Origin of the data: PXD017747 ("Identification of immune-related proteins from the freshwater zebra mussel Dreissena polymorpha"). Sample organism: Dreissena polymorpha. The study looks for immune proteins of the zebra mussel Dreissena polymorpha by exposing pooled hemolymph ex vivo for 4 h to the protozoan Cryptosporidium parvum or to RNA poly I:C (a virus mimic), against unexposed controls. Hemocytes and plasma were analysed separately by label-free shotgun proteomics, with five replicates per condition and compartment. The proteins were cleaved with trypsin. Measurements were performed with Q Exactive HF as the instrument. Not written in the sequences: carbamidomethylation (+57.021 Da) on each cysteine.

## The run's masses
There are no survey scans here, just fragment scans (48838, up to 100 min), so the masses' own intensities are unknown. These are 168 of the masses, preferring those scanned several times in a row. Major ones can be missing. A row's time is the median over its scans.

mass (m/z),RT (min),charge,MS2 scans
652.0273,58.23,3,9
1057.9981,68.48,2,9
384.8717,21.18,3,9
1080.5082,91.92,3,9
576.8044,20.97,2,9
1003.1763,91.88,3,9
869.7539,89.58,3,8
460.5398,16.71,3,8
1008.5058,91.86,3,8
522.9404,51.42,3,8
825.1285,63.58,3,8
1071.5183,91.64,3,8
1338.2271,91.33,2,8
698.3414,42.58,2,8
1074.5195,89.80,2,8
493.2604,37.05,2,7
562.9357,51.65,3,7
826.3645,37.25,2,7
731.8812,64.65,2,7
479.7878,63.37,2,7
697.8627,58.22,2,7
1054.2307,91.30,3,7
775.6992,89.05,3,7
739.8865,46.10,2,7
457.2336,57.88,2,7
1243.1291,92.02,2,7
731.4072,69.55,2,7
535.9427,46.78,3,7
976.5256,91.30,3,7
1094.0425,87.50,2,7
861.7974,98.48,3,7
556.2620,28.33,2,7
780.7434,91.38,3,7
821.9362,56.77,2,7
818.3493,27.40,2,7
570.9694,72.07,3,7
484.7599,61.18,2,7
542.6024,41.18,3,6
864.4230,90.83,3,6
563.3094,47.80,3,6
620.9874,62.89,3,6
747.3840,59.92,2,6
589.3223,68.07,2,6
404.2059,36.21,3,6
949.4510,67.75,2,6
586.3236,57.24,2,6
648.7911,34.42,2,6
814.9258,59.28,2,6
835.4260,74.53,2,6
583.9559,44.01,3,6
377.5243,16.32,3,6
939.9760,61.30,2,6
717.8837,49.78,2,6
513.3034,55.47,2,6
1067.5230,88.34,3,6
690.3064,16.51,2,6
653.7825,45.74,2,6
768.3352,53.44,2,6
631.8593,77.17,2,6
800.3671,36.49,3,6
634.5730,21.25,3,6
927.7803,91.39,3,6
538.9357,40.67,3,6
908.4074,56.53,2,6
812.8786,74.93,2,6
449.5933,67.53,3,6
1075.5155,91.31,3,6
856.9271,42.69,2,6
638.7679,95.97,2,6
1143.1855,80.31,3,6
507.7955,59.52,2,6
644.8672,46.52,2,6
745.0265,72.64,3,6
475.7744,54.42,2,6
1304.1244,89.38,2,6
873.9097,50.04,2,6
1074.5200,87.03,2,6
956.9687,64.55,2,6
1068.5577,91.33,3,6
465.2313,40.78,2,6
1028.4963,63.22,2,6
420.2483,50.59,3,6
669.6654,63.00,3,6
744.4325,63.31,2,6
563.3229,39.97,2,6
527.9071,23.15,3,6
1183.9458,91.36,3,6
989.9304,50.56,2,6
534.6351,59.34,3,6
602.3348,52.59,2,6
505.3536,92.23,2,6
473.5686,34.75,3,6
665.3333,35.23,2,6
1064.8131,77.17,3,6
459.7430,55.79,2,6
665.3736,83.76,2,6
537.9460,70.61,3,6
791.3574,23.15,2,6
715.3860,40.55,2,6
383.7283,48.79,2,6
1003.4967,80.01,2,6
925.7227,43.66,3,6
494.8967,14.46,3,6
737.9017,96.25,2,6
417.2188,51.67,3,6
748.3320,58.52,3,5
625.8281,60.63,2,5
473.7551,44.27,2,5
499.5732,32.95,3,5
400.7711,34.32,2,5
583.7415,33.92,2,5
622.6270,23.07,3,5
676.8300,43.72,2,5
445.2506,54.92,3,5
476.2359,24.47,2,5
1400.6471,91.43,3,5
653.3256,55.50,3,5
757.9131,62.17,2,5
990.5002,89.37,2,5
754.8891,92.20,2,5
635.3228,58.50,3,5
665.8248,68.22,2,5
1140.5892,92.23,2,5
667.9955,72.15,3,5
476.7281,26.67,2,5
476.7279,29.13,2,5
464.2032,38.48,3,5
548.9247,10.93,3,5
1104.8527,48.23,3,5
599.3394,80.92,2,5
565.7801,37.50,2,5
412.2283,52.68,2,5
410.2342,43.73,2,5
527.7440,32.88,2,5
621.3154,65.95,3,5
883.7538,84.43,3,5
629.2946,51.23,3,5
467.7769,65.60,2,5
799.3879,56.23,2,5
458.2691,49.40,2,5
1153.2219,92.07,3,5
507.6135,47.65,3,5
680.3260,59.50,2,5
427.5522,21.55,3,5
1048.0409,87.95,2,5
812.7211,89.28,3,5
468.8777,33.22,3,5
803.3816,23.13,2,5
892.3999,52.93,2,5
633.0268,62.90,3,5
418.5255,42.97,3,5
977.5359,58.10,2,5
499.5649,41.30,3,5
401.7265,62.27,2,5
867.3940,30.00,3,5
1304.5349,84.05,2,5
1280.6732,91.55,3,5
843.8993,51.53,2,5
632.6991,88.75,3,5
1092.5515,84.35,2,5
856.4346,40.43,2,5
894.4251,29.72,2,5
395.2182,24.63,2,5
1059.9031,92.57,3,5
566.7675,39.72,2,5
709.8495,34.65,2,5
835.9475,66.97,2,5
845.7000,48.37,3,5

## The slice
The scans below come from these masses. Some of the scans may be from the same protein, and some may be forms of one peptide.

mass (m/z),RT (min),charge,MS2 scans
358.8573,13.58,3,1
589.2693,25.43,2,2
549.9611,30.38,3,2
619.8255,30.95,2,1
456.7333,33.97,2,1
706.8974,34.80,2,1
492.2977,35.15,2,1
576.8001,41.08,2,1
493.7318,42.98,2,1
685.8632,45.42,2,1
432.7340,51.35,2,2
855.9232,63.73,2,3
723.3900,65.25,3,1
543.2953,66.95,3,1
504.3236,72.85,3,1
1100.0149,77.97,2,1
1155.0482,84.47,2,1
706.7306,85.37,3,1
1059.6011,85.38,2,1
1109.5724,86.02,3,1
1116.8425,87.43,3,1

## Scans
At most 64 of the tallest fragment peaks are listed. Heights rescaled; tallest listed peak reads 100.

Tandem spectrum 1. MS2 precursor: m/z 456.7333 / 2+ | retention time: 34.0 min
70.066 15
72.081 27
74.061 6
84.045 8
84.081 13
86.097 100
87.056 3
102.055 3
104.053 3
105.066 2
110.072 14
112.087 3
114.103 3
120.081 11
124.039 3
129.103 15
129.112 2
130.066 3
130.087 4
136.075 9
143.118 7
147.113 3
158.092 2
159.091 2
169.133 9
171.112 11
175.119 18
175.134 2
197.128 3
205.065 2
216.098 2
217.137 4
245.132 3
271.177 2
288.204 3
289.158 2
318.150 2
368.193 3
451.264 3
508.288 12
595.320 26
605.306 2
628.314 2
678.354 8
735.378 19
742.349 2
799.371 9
Fragment annotation: 175.119 y1, 288.204 y2, 451.264 y3, 508.288 y4, 595.320 y5, 742.349 y6, 799.371 y7, 171.112 b2, 318.150 b3, 158.092 y1-NH3, 271.177 y2-NH3, 289.158 y5-H2O^2+, 678.354 y6-CH4SO, 735.378 y7-CH4SO, 143.118 a2, 205.065 GM(ox) internal, 86.097 immonium L/I, 104.053 immonium M, 112.087 immonium R-NH3, 129.112 immonium R, 136.075 immonium Y
Best hit: LGM(ox)SGYLR (99%)
Source protein: Purine nucleoside phosphorylase (DPMN_126390, A0A9D4JY33)

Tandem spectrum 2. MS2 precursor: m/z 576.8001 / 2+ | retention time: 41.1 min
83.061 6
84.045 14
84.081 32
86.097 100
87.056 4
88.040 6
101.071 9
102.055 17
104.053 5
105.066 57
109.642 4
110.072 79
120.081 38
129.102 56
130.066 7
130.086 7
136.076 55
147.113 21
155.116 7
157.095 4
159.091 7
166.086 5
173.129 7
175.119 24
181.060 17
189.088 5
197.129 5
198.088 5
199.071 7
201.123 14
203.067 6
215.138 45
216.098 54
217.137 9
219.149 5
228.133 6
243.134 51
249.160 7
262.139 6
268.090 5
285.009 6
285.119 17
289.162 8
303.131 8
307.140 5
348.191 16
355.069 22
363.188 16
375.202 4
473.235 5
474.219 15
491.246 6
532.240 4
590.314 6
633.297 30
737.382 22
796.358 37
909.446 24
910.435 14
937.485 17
Fragment annotation: 147.113 y1, 262.139 y2, 363.188 y3, 491.246 y4, 590.314 y5, 737.382 y6, 216.098 b2, 303.131 b3, 129.102 y1-H2O, 130.086 y1-NH3, 473.235 y4-H2O, 474.219 y4-NH3, 198.088 b2-H2O, 199.071 b2-NH3, 285.119 b3-H2O, 348.191 SIF internal, 375.202 FVQ internal, 84.045 immonium Q-NH3, 84.081 immonium K-NH3, 86.097 immonium L/I, 88.040 immonium D, 101.071 immonium Q, 120.081 immonium F
Best hit: SQSIFVQTDK (99%)
Source protein: CD109 antigen (DPMN_116580, A0A9D4QU28)

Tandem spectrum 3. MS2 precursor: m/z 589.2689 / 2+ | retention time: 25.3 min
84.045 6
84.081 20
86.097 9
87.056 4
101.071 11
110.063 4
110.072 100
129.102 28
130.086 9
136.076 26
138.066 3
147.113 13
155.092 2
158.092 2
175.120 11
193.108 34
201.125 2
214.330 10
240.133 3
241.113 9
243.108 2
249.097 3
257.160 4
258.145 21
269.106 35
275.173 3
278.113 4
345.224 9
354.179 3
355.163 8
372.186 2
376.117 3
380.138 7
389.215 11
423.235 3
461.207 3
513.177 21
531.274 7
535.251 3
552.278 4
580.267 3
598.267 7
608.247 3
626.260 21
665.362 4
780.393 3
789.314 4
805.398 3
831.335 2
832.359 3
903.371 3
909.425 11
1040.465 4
Fragment annotation: 147.113 y1, 275.173 y2, 389.215 y3, 552.278 y4, 665.362 y5, 780.393 y6, 909.425 y7, 1040.465 y8, 269.106 b2, 513.177 b4, 626.260 b5, 903.371 b7, 129.102 y1-H2O, 130.086 y1-NH3, 257.160 y2-H2O, 258.145 y2-NH3, 372.186 y3-NH3, 535.251 y4-NH3, 380.138 b3-H2O, 608.247 b5-H2O, 241.113 a2, 598.267 a5, 580.267 prec-H2O^2+, 243.108 NQ internal, 278.113 YN internal, 376.117 MED internal, 84.045 immonium E-H2O, 84.081 immonium K-NH3, 86.097 immonium L/I, 87.056 immonium N, 101.071 immonium Q, 110.072 immonium H, 136.076 immonium Y
Best hit: HMEDIYNQK (99%)
Source protein: Fibrinogen C-terminal domain-containing protein (DPMN_055730, A0A9D4CR96)

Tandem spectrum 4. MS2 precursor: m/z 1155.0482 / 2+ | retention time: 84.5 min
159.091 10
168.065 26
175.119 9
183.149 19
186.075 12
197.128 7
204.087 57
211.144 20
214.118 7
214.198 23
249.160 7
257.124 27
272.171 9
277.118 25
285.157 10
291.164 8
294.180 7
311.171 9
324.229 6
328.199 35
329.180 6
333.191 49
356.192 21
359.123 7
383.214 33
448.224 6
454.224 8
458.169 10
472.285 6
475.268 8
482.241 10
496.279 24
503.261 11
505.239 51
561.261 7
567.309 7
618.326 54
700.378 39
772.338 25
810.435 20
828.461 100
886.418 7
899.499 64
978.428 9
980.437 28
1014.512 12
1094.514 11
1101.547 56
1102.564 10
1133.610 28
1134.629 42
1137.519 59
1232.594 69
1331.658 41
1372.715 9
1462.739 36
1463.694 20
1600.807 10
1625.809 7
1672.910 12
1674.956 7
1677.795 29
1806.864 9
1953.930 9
Fragment annotation: 333.191 y2, 448.224 y3, 505.239 y4, 618.326 y5, 828.461 y7, 899.499 y8, 1014.512 y9, 1101.547 y10, 1232.594 y11, 1331.658 y12, 1677.795 y15, 1806.864 y16, 1953.930 y17, 257.124 b4, 356.192 b5, 503.261 b6, 978.428 b10, 328.199 a5, 475.268 a6, 183.149 PI-CO internal, 211.144 PI internal, 214.118 GGV internal, 277.118 FE internal, 285.157 AGGV internal, 324.229 PIL internal, 496.279 PILGD internal, 159.091 immonium W
Best hit: AAGGVFESQMVMSDAPILGDWK (99%)
Source protein: CD109 antigen (DPMN_116580, A0A9D4QU28)

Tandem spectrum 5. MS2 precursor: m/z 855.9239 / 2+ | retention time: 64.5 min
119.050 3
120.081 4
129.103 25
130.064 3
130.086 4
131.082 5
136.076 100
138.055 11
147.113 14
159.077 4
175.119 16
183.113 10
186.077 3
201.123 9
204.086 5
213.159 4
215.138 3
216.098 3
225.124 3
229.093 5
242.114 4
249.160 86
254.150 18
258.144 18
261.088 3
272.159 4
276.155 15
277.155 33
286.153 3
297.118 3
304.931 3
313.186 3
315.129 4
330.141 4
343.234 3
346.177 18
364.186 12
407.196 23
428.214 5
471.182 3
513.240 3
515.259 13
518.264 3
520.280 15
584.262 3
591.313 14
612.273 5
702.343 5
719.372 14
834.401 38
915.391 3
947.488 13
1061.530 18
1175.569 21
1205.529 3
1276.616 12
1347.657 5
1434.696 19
Fragment annotation: 147.113 y1, 276.155 y2, 407.196 y3, 520.280 y4, 591.313 y5, 719.372 y6, 834.401 y7, 947.488 y8, 1061.530 y9, 1175.569 y10, 1276.616 y11, 1347.657 y12, 1434.696 y13, 277.155 b2, 364.186 b3, 129.103 y1-H2O, 130.086 y1-NH3, 258.144 y2-H2O, 702.343 y6-NH3, 346.177 b3-H2O, 518.264 b5-H2O, 249.160 a2, 131.082 SA-CO internal, 159.077 SA internal, 183.113 LS-H2O internal, 201.123 LS internal, 216.098 TN internal, 229.093 NN internal, 254.150 LSA-H2O internal, 261.088 ME internal, 272.159 LSA internal, 313.186 QAL internal, 315.129 DQA internal, 330.141 TNN internal, 428.214 IDQA internal, 136.076 immonium Y
Best hit: YLSATNNIDQALMEK (99%)
Source protein: CD109 antigen (DPMN_116580, A0A9D4QU28)

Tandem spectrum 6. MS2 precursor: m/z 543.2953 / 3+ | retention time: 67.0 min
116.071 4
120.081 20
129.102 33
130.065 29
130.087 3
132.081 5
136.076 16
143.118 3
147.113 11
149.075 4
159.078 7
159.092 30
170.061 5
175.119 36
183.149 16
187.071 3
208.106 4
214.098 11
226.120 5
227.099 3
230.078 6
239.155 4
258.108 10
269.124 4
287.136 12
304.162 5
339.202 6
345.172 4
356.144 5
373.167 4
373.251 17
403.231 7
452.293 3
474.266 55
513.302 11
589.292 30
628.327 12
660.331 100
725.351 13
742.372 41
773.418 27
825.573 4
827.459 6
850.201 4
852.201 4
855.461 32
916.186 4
Fragment annotation: 175.119 y1, 304.162 y2, 403.231 y3, 474.266 y4, 589.292 y5, 660.331 y6, 773.418 y7, 513.302 b5, 628.327 b6, 742.372 b7, 855.461 b8, 287.136 y2-NH3, 339.202 b3-H2O, 725.351 b7-NH3, 827.459 a8, 159.078 EG-CO internal, 187.071 EG internal, 230.078 DN internal, 258.108 ADA internal
Best hit: KVEGVDNLIADAVER (99%)
Source protein: CD109 antigen (DPMN_116580, A0A9D4QU28)

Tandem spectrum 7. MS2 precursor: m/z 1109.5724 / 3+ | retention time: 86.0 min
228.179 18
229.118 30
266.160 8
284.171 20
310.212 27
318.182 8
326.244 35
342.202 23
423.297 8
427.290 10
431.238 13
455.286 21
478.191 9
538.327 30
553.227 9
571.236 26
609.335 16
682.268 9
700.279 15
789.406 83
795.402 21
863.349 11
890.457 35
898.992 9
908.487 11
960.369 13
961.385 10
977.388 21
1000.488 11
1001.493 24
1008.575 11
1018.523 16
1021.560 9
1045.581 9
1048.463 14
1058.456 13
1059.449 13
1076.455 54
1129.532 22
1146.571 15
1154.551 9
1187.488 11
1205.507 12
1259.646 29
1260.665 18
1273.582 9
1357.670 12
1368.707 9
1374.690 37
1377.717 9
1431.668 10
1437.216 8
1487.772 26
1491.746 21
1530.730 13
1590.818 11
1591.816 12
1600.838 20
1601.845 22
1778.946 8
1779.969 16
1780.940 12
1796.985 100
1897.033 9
Fragment annotation: 284.171 y2, 431.238 y3, 789.406 y6, 890.457 y7, 1018.523 y8, 1146.571 y9, 1259.646 y10, 1374.690 y11, 1487.772 y12, 1600.838 y13, 1796.985 y15, 898.992 y15^2+, 326.244 b3, 455.286 b4, 1154.551 b11, 1431.668 b13, 1530.730 b14, 1590.818 b28^2+, 266.160 y2-H2O, 1000.488 y8-H2O, 1001.493 y8-NH3, 1129.532 y9-NH3, 1357.670 y11-NH3, 1778.946 y15-H2O, 1779.969 y15-NH3, 427.290 a4, 229.118 VE internal, 310.212 PVL internal, 342.202 LVE internal, 423.297 PVLL internal, 538.327 PVLLD internal, 571.236 PEGTAD internal, 1601.845 y13 isotope
Best hit: LLVEPEGTADEYNVPVLLDLQQTPNFFHK (99%)
Source protein: CD109 antigen (DPMN_116580, A0A9D4QU28)

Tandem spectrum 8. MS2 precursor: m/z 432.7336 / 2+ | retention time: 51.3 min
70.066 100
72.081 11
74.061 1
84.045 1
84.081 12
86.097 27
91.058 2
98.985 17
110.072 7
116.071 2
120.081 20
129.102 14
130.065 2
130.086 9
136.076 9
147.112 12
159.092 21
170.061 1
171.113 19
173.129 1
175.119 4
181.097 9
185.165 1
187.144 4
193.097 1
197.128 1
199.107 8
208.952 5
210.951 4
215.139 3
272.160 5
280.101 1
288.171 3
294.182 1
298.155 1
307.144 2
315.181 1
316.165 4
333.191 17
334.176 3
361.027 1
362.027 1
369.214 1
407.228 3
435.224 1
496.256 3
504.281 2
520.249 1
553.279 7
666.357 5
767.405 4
Fragment annotation: 147.112 y1, 333.191 y2, 496.256 y3, 553.279 y4, 666.357 y5, 767.405 y6, 199.107 b2, 369.214 b4, 129.102 y1-H2O, 130.086 y1-NH3, 315.181 y2-H2O, 316.165 y2-NH3, 181.097 b2-H2O, 294.182 b3-H2O, 171.113 a2, 187.144 TL-CO internal, 197.128 TL-H2O internal, 215.139 TL internal, 272.160 TLG internal, 334.176 LGY internal, 435.224 TLGY internal, 70.066 immonium P, 74.061 immonium T, 84.081 immonium K-NH3, 86.097 immonium L/I, 136.076 immonium Y, 159.092 immonium W
Best hit: PTLGYWK (99%)
Source protein: glutathione transferase (DPMN_000405, A0A9D4MI64)

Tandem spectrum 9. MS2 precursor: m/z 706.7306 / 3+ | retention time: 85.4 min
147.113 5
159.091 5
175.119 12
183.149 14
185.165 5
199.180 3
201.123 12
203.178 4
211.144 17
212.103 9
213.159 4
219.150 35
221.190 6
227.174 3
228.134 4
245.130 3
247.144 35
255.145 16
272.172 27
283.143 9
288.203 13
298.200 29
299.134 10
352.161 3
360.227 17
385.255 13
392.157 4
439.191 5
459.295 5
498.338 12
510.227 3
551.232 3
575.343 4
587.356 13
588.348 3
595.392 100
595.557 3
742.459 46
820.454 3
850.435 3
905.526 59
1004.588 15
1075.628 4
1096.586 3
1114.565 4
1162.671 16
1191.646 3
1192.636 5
Fragment annotation: 175.119 y1, 272.172 y2, 385.255 y3, 498.338 y4, 595.392 y5, 298.200 y5^2+, 742.459 y6, 905.526 y7, 1004.588 y8, 1075.628 y9, 247.144 b2, 360.227 b3, 459.295 b4, 587.356 b5, 255.145 y2-NH3, 1096.586 b11-H2O, 219.150 a2, 183.149 PI-CO internal, 185.165 VL-CO internal, 199.180 II-CO internal, 211.144 PI internal, 212.103 PN internal, 213.159 VL internal, 227.174 II internal, 228.134 VQ internal, 245.130 FP internal, 299.134 PNS internal
Best hit: FVLVQPNSASAVYFPIIPR (99%)
Source protein: CD109 antigen (DPMN_116580, A0A9D4QU28)

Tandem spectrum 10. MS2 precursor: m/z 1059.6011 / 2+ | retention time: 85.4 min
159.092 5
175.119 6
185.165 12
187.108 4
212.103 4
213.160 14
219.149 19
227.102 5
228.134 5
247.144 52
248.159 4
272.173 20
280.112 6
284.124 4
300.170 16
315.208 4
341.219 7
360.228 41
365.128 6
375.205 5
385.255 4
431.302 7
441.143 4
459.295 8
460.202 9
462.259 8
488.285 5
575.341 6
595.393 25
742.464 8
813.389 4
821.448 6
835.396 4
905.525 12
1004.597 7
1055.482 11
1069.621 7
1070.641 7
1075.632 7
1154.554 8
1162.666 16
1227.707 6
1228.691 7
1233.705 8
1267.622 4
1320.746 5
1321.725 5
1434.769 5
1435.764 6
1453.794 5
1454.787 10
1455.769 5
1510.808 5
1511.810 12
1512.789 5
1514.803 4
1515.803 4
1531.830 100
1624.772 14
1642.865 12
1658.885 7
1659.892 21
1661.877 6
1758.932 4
The same neutral mass as scan 9, in a different charge state and at about the same time. Shared peaks include that scan's y1, y2, y3, y5, y6, y7, y8 and y9.
Fragment annotation: 175.119 y1, 272.173 y2, 385.255 y3, 595.393 y5, 742.464 y6, 905.525 y7, 1004.597 y8, 1075.632 y9, 1162.666 y10, 1233.705 y11, 1320.746 y12, 1434.769 y13, 1531.830 y14, 1659.892 y15, 1758.932 y16, 247.144 b2, 360.228 b3, 459.295 b4, 1514.803 y14-NH3, 1642.865 y15-NH3, 821.448 y15-H2O^2+, 219.149 a2, 431.302 a4, 185.165 VL-CO internal, 212.103 PN internal, 213.160 VL internal, 228.134 VQ internal, 341.219 LVQ internal, 1435.764 y13 isotope, 1515.803 y14-NH3 isotope
Best hit: FVLVQPNSASAVYFPIIPR (90%)
Source protein: CD109 antigen (DPMN_116580, A0A9D4QU28)

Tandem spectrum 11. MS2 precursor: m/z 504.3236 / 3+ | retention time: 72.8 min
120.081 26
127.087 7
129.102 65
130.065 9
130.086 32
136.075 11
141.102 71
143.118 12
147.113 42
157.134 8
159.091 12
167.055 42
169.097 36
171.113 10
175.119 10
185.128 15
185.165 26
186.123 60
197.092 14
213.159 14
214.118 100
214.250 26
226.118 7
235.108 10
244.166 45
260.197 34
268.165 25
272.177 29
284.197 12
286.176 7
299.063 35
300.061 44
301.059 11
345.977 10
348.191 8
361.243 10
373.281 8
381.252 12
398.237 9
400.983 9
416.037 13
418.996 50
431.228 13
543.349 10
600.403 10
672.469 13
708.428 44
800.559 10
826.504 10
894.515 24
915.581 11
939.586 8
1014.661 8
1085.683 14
Fragment annotation: 147.113 y1, 260.197 y2, 373.281 y3, 672.469 y6, 800.559 y7, 915.581 y8, 1014.661 y9, 1085.683 y10, 543.349 y10^2+, 214.118 b2, 129.102 y1-H2O, 130.086 y1-NH3, 197.092 b2-NH3, 186.123 a2, 284.197 VLA internal, 398.237 NVLA internal
Best hit: VNVLAVDKSVLLLK (99%)
Source protein: CD109 antigen (DPMN_116580, A0A9D4QU28)

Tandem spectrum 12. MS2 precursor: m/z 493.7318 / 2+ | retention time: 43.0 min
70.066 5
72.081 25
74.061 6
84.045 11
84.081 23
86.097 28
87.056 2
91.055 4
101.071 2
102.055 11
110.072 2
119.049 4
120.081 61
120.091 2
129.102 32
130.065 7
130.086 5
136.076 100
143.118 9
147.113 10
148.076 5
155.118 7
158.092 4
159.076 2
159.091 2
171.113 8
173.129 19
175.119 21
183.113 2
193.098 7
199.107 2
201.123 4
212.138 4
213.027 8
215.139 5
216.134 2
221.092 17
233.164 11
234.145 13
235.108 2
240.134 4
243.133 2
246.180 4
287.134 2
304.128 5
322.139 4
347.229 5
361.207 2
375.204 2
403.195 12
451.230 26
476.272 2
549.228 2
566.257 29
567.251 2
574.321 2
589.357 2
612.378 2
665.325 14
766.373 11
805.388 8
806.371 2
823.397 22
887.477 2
Fragment annotation: 175.119 y1, 451.230 y3, 566.257 y4, 665.325 y5, 766.373 y6, 823.397 y7, 221.092 b2, 322.139 b3, 158.092 y1-NH3, 287.134 y2-NH3, 549.228 y4-NH3, 805.388 y7-H2O, 806.371 y7-NH3, 304.128 b3-H2O, 403.195 b4-H2O, 193.098 a2, 159.076 GT internal, 173.129 TV-CO internal, 183.113 TV-H2O internal, 201.123 TV internal, 72.081 immonium V, 74.061 immonium T, 84.045 immonium E-H2O, 102.055 immonium E, 120.081 immonium F, 136.076 immonium Y
Best hit: YGTVDFER (99%)
Source protein: Fibrinogen C-terminal domain-containing protein (DPMN_055730, A0A9D4CR96)

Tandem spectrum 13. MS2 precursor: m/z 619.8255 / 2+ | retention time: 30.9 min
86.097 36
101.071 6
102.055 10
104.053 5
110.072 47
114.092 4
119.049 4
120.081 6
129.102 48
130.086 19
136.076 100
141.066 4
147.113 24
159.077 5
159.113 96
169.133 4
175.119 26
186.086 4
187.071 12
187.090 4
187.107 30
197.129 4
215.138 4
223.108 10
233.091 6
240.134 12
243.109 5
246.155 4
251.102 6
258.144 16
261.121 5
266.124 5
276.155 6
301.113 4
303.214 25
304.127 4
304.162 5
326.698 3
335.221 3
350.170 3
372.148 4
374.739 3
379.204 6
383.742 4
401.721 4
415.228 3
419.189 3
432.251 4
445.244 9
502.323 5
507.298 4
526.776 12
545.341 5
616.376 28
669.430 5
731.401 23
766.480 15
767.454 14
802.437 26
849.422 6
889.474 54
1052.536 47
Fragment annotation: 175.119 y1, 303.214 y2, 432.251 y3, 545.341 y4, 616.376 y5, 731.401 y6, 802.437 y7, 401.721 y7^2+, 889.474 y8, 445.244 y8^2+, 1052.536 y9, 526.776 y9^2+, 187.107 b2, 350.170 b3, 415.228 y3-NH3, 419.189 b4-H2O, 159.113 a2, 141.066 SA-H2O internal, 159.077 SA internal, 187.071 AD internal, 223.108 YS-CO internal, 233.091 YS-H2O internal, 240.134 EK-H2O internal, 251.102 YS internal, 258.144 EK internal, 86.097 immonium L/I, 102.055 immonium E, 136.076 immonium Y
Best hit: SVYSADAIEKR (99%)
Source protein: CD109 antigen (DPMN_116580, A0A9D4QU28)

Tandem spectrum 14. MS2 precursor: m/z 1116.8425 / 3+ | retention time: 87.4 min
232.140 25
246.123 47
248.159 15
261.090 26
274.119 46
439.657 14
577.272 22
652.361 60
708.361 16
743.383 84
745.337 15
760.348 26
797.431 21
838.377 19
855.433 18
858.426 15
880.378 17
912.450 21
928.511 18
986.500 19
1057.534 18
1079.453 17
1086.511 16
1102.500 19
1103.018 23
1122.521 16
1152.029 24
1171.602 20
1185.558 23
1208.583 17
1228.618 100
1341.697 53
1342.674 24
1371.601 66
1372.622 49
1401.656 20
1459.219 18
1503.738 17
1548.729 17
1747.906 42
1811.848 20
Fragment annotation: 248.159 y2, 652.361 y5, 928.511 y7, 1171.602 y9, 1228.618 y10, 1341.697 y11, 274.119 b2, 880.378 b7, 246.123 a2
Best hit: SWDEYKAGFGDMNGDFWLGNEYLYQLTK as its M+1 isotope (80%); else SWDEYKAGFGDMN(deam)GDFWLGNEYLYQLTK (10%)
A deamidated peptide is hard to tell from a heavier isotope of the unmodified one.
Source protein: a variant or close relative of Fibrinogen C-terminal domain-containing protein (DPMN_055730, A0A9D4CR96)

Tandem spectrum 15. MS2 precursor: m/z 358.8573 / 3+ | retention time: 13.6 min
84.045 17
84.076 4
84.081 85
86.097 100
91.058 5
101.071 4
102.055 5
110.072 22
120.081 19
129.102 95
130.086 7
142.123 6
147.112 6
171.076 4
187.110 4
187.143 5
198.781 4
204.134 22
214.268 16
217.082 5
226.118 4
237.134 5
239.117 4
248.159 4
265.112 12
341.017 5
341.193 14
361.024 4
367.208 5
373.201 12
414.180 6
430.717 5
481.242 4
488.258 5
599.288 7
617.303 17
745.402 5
Fragment annotation: 147.112 y1, 204.134 y2, 341.193 y3, 488.258 y4, 617.303 y5, 745.402 y6, 373.201 y6^2+, 430.717 y7^2+, 481.242 y8^2+, 129.102 y1-H2O, 130.086 y1-NH3, 187.110 y2-NH3, 599.288 y5-H2O, 187.143 a2, 217.082 TD internal, 414.180 EFH internal, 84.045 immonium E-H2O, 84.081 immonium K-NH3, 86.097 immonium L/I, 102.055 immonium E, 110.072 immonium H, 120.081 immonium F
Best hit: LTDKEFHGK (99%)
Source protein: CD109 antigen (DPMN_116580, A0A9D4QU28)

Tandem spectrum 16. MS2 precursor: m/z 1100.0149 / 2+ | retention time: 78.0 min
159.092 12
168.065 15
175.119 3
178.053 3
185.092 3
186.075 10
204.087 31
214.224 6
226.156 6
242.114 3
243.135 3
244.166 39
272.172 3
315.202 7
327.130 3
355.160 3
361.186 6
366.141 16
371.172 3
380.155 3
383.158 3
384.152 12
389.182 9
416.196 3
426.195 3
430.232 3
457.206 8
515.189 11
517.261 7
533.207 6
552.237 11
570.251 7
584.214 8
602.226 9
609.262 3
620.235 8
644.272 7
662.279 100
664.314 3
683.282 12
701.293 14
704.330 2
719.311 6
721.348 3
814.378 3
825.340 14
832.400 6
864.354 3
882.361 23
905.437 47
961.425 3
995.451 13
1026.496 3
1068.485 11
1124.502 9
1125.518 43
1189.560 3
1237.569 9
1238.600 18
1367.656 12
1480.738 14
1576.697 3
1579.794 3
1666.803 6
Fragment annotation: 244.166 y2, 430.232 y4, 517.261 y5, 721.348 y7, 905.437 y9, 1068.485 y10, 1125.518 y11, 1238.600 y12, 1367.656 y13, 1480.738 y14, 1579.794 y15, 1666.803 y16, 533.207 b6, 620.235 b7, 719.311 b8, 832.400 b9, 961.425 b10, 226.156 y2-H2O, 704.330 y7-NH3, 1026.496 y21-H2O^2+, 327.130 b4-H2O, 384.152 b5-H2O, 515.189 b6-H2O, 602.226 b7-H2O, 701.293 b8-H2O, 814.378 b9-H2O, 185.092 PS internal, 242.114 PSG internal, 243.135 IE internal, 389.182 PSGF internal
Best hit: EGASGMSVIEIGYPSGFSADPK (99%)
Source protein: CD109 antigen (DPMN_116580, A0A9D4QU28)

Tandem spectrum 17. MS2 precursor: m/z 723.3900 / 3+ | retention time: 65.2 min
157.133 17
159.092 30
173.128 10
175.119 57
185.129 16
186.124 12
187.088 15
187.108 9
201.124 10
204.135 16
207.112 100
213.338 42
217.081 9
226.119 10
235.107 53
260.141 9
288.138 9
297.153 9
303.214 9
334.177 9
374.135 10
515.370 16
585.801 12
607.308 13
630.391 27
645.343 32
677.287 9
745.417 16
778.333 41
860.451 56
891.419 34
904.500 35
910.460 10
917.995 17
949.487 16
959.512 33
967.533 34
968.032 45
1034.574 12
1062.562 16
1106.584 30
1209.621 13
Fragment annotation: 175.119 y1, 303.214 y2, 515.370 y4, 630.391 y5, 745.417 y6, 860.451 y7, 959.512 y8, 1106.584 y9, 917.995 y15^2+, 967.533 y16^2+, 235.107 b2, 334.177 b3, 949.487 b8, 1062.562 b9, 1209.621 b10, 207.112 a2, 1034.574 a9, 968.032 y16^2+ isotope
Best hit: SFVQARPYIFVDDDVIKR (99%)
Source protein: CD109 antigen (DPMN_116580, A0A9D4QU28)

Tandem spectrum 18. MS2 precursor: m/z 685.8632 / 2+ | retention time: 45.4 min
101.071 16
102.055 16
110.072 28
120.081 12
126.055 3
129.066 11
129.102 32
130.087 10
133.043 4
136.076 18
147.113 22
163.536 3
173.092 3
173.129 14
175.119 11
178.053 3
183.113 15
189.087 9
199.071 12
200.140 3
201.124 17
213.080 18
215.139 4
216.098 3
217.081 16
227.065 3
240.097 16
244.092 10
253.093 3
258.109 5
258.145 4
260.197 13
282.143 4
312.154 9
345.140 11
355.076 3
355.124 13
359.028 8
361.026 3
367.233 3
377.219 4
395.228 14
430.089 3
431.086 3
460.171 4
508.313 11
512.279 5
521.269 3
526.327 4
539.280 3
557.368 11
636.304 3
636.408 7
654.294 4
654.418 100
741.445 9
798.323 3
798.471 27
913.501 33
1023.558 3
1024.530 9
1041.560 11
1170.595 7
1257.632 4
Fragment annotation: 147.113 y1, 260.197 y2, 557.368 y5, 654.418 y6, 741.445 y7, 798.471 y8, 913.501 y9, 1041.560 y10, 1170.595 y11, 1257.632 y12, 201.124 b2, 129.102 y1-H2O, 130.087 y1-NH3, 636.408 y6-H2O, 1023.558 y10-H2O, 1024.530 y10-NH3, 512.279 y10-H2O^2+, 183.113 b2-H2O, 312.154 b3-H2O, 173.129 a2, 189.087 SE-CO internal, 199.071 SE-H2O internal, 216.098 QD-CO internal, 217.081 SE internal, 240.097 EQ-H2O internal, 244.092 QD internal, 258.109 EQ internal, 282.143 SPP internal, 345.140 SEQ internal, 395.228 PPSI internal, 460.171 SEQD internal, 508.313 PPSII internal, 101.071 immonium Q, 102.055 immonium E
Best hit: ISEQDGSPPSIIK (99%)
Source protein: CD109 antigen (DPMN_116580, A0A9D4QU28)

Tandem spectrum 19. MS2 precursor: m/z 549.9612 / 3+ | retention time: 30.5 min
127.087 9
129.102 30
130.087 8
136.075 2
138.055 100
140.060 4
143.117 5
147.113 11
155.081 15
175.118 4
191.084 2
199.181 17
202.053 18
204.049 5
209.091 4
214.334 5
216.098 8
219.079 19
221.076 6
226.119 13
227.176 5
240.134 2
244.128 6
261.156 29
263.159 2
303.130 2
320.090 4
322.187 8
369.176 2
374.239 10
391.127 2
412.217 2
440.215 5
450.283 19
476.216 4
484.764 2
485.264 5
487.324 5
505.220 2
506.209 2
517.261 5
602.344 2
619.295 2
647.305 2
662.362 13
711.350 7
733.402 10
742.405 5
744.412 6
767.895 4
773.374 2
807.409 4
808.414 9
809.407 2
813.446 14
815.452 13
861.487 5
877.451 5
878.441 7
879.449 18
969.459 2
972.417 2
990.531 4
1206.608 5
Fragment annotation: 147.113 y1, 450.283 y3, 662.362 y5, 733.402 y6, 861.487 y7, 990.531 y8, 1206.608 y10, 711.350 y12^2+, 767.895 y13^2+, 227.176 b2, 129.102 y1-H2O, 130.087 y1-NH3, 484.764 b9-H2O^2+, 199.181 a2, 303.130 SQS internal, 412.217 KAPD internal
Best hit: ILSQSEEKAPDFRK (99%)
Source protein: Fibrinogen C-terminal domain-containing protein (DPMN_055730, A0A9D4CR96)

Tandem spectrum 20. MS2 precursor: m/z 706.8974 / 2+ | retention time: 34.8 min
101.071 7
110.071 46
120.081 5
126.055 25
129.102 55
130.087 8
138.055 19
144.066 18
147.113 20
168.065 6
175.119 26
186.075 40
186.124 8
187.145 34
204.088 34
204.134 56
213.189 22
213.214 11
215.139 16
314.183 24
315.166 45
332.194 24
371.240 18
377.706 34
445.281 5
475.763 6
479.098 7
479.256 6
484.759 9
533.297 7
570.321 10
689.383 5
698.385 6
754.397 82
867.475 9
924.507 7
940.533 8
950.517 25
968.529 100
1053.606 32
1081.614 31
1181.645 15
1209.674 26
Fragment annotation: 147.113 y1, 204.134 y2, 332.194 y3, 445.281 y4, 215.139 b2, 371.240 b3, 754.397 b7, 867.475 b8, 968.529 b9, 484.759 b9^2+, 1081.614 b10, 1209.674 b11, 129.102 y1-H2O, 130.087 y1-NH3, 186.124 y2-H2O, 314.183 y3-H2O, 315.166 y3-NH3, 1181.645 y11-NH3, 950.517 b9-H2O, 475.763 b9-H2O^2+, 187.145 a2, 1053.606 a10, 698.385 prec-NH3^2+, 101.071 immonium Q
Best hit: TIRPGNDLTIQGK (99%)
Source protein: CD109 antigen (DPMN_116580, A0A9D4QU28)

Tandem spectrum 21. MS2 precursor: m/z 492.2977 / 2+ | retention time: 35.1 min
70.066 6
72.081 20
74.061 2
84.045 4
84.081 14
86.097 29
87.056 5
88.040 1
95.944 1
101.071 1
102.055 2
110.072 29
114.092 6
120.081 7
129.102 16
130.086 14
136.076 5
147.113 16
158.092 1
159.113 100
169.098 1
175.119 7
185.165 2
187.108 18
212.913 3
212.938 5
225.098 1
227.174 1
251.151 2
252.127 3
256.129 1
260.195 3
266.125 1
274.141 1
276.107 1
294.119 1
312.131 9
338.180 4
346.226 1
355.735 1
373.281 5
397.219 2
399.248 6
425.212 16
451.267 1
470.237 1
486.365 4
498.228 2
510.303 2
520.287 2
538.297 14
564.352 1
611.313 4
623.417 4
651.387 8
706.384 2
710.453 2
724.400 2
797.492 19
Fragment annotation: 147.113 y1, 260.195 y2, 373.281 y3, 486.365 y4, 623.417 y5, 710.453 y6, 355.735 y6^2+, 797.492 y7, 399.248 y7^2+, 187.108 b2, 274.141 b3, 498.228 b5, 611.313 b6, 724.400 b7, 129.102 y1-H2O, 130.086 y1-NH3, 169.098 b2-H2O, 256.129 b3-H2O, 706.384 b7-H2O, 159.113 a2, 470.237 a5, 225.098 SH internal, 227.174 LL internal, 251.151 HL internal, 294.119 SSH-H2O internal, 312.131 SSH internal, 338.180 SHL internal, 425.212 SSHL internal, 451.267 SHLL internal, 72.081 immonium V, 84.081 immonium K-NH3, 86.097 immonium L/I, 110.072 immonium H
Best hit: SVSSHLLLK (99%)
Source protein: CD109 antigen (DPMN_116580, A0A9D4QU28)

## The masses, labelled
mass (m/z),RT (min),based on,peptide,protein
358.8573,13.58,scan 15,LTDKEFHGK,CD109 antigen (A0A9D4QU28)
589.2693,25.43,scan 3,HMEDIYNQK,Fibrinogen C-terminal domain-containing protein (A0A9D4CR96)
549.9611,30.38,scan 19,ILSQSEEKAPDFRK,Fibrinogen C-terminal domain-containing protein (A0A9D4CR96)
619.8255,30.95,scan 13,SVYSADAIEKR,CD109 antigen (A0A9D4QU28)
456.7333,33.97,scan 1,LGM(ox)SGYLR,Purine nucleoside phosphorylase (A0A9D4JY33)
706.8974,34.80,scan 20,TIRPGNDLTIQGK,CD109 antigen (A0A9D4QU28)
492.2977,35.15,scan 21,SVSSHLLLK,CD109 antigen (A0A9D4QU28)
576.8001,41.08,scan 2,SQSIFVQTDK,CD109 antigen (A0A9D4QU28)
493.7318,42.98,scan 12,YGTVDFER,Fibrinogen C-terminal domain-containing protein (A0A9D4CR96)
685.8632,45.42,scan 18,ISEQDGSPPSIIK,CD109 antigen (A0A9D4QU28)
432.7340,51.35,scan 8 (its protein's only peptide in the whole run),PTLGYWK,glutathione transferase (A0A9D4MI64) (rests on one peptide)
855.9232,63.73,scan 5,YLSATNNIDQALMEK,CD109 antigen (A0A9D4QU28)
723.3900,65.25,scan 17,SFVQARPYIFVDDDVIKR,CD109 antigen (A0A9D4QU28)
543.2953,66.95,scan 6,KVEGVDNLIADAVER,CD109 antigen (A0A9D4QU28)
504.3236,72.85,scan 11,VNVLAVDKSVLLLK,CD109 antigen (A0A9D4QU28)
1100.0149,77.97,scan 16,EGASGMSVIEIGYPSGFSADPK,CD109 antigen (A0A9D4QU28)
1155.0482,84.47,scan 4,AAGGVFESQMVMSDAPILGDWK,CD109 antigen (A0A9D4QU28)
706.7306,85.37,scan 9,FVLVQPNSASAVYFPIIPR,CD109 antigen (A0A9D4QU28)
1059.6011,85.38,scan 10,FVLVQPNSASAVYFPIIPR,CD109 antigen (A0A9D4QU28)
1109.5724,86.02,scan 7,LLVEPEGTADEYNVPVLLDLQQTPNFFHK,CD109 antigen (A0A9D4QU28)
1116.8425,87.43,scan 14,SWDEYKAGFGDMNGDFWLGNEYLYQLTK as its M+1 isotope (uncertain),a variant or close relative of Fibrinogen C-terminal domain-containing protein (A0A9D4CR96)

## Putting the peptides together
- Scans 2, 4, 5, 6, 7, 9, 10, 11, 13, 15, 16, 17, 18, 20 and 21: 14 peptides of CD109 antigen (DPMN_116580, A0A9D4QU28). These scans cover residues 86-98, 195-204, 255-276, 312-320, 444-456, 691-704, 937-955, 968-1007, 1066-1080, 1123-1140, 1190-1204 and 1434-1464 of its 1557 residues.
- Scans 3, 12, 14 and 19: 4 peptides of Fibrinogen C-terminal domain-containing protein (DPMN_055730, A0A9D4CR96) or of its close relatives.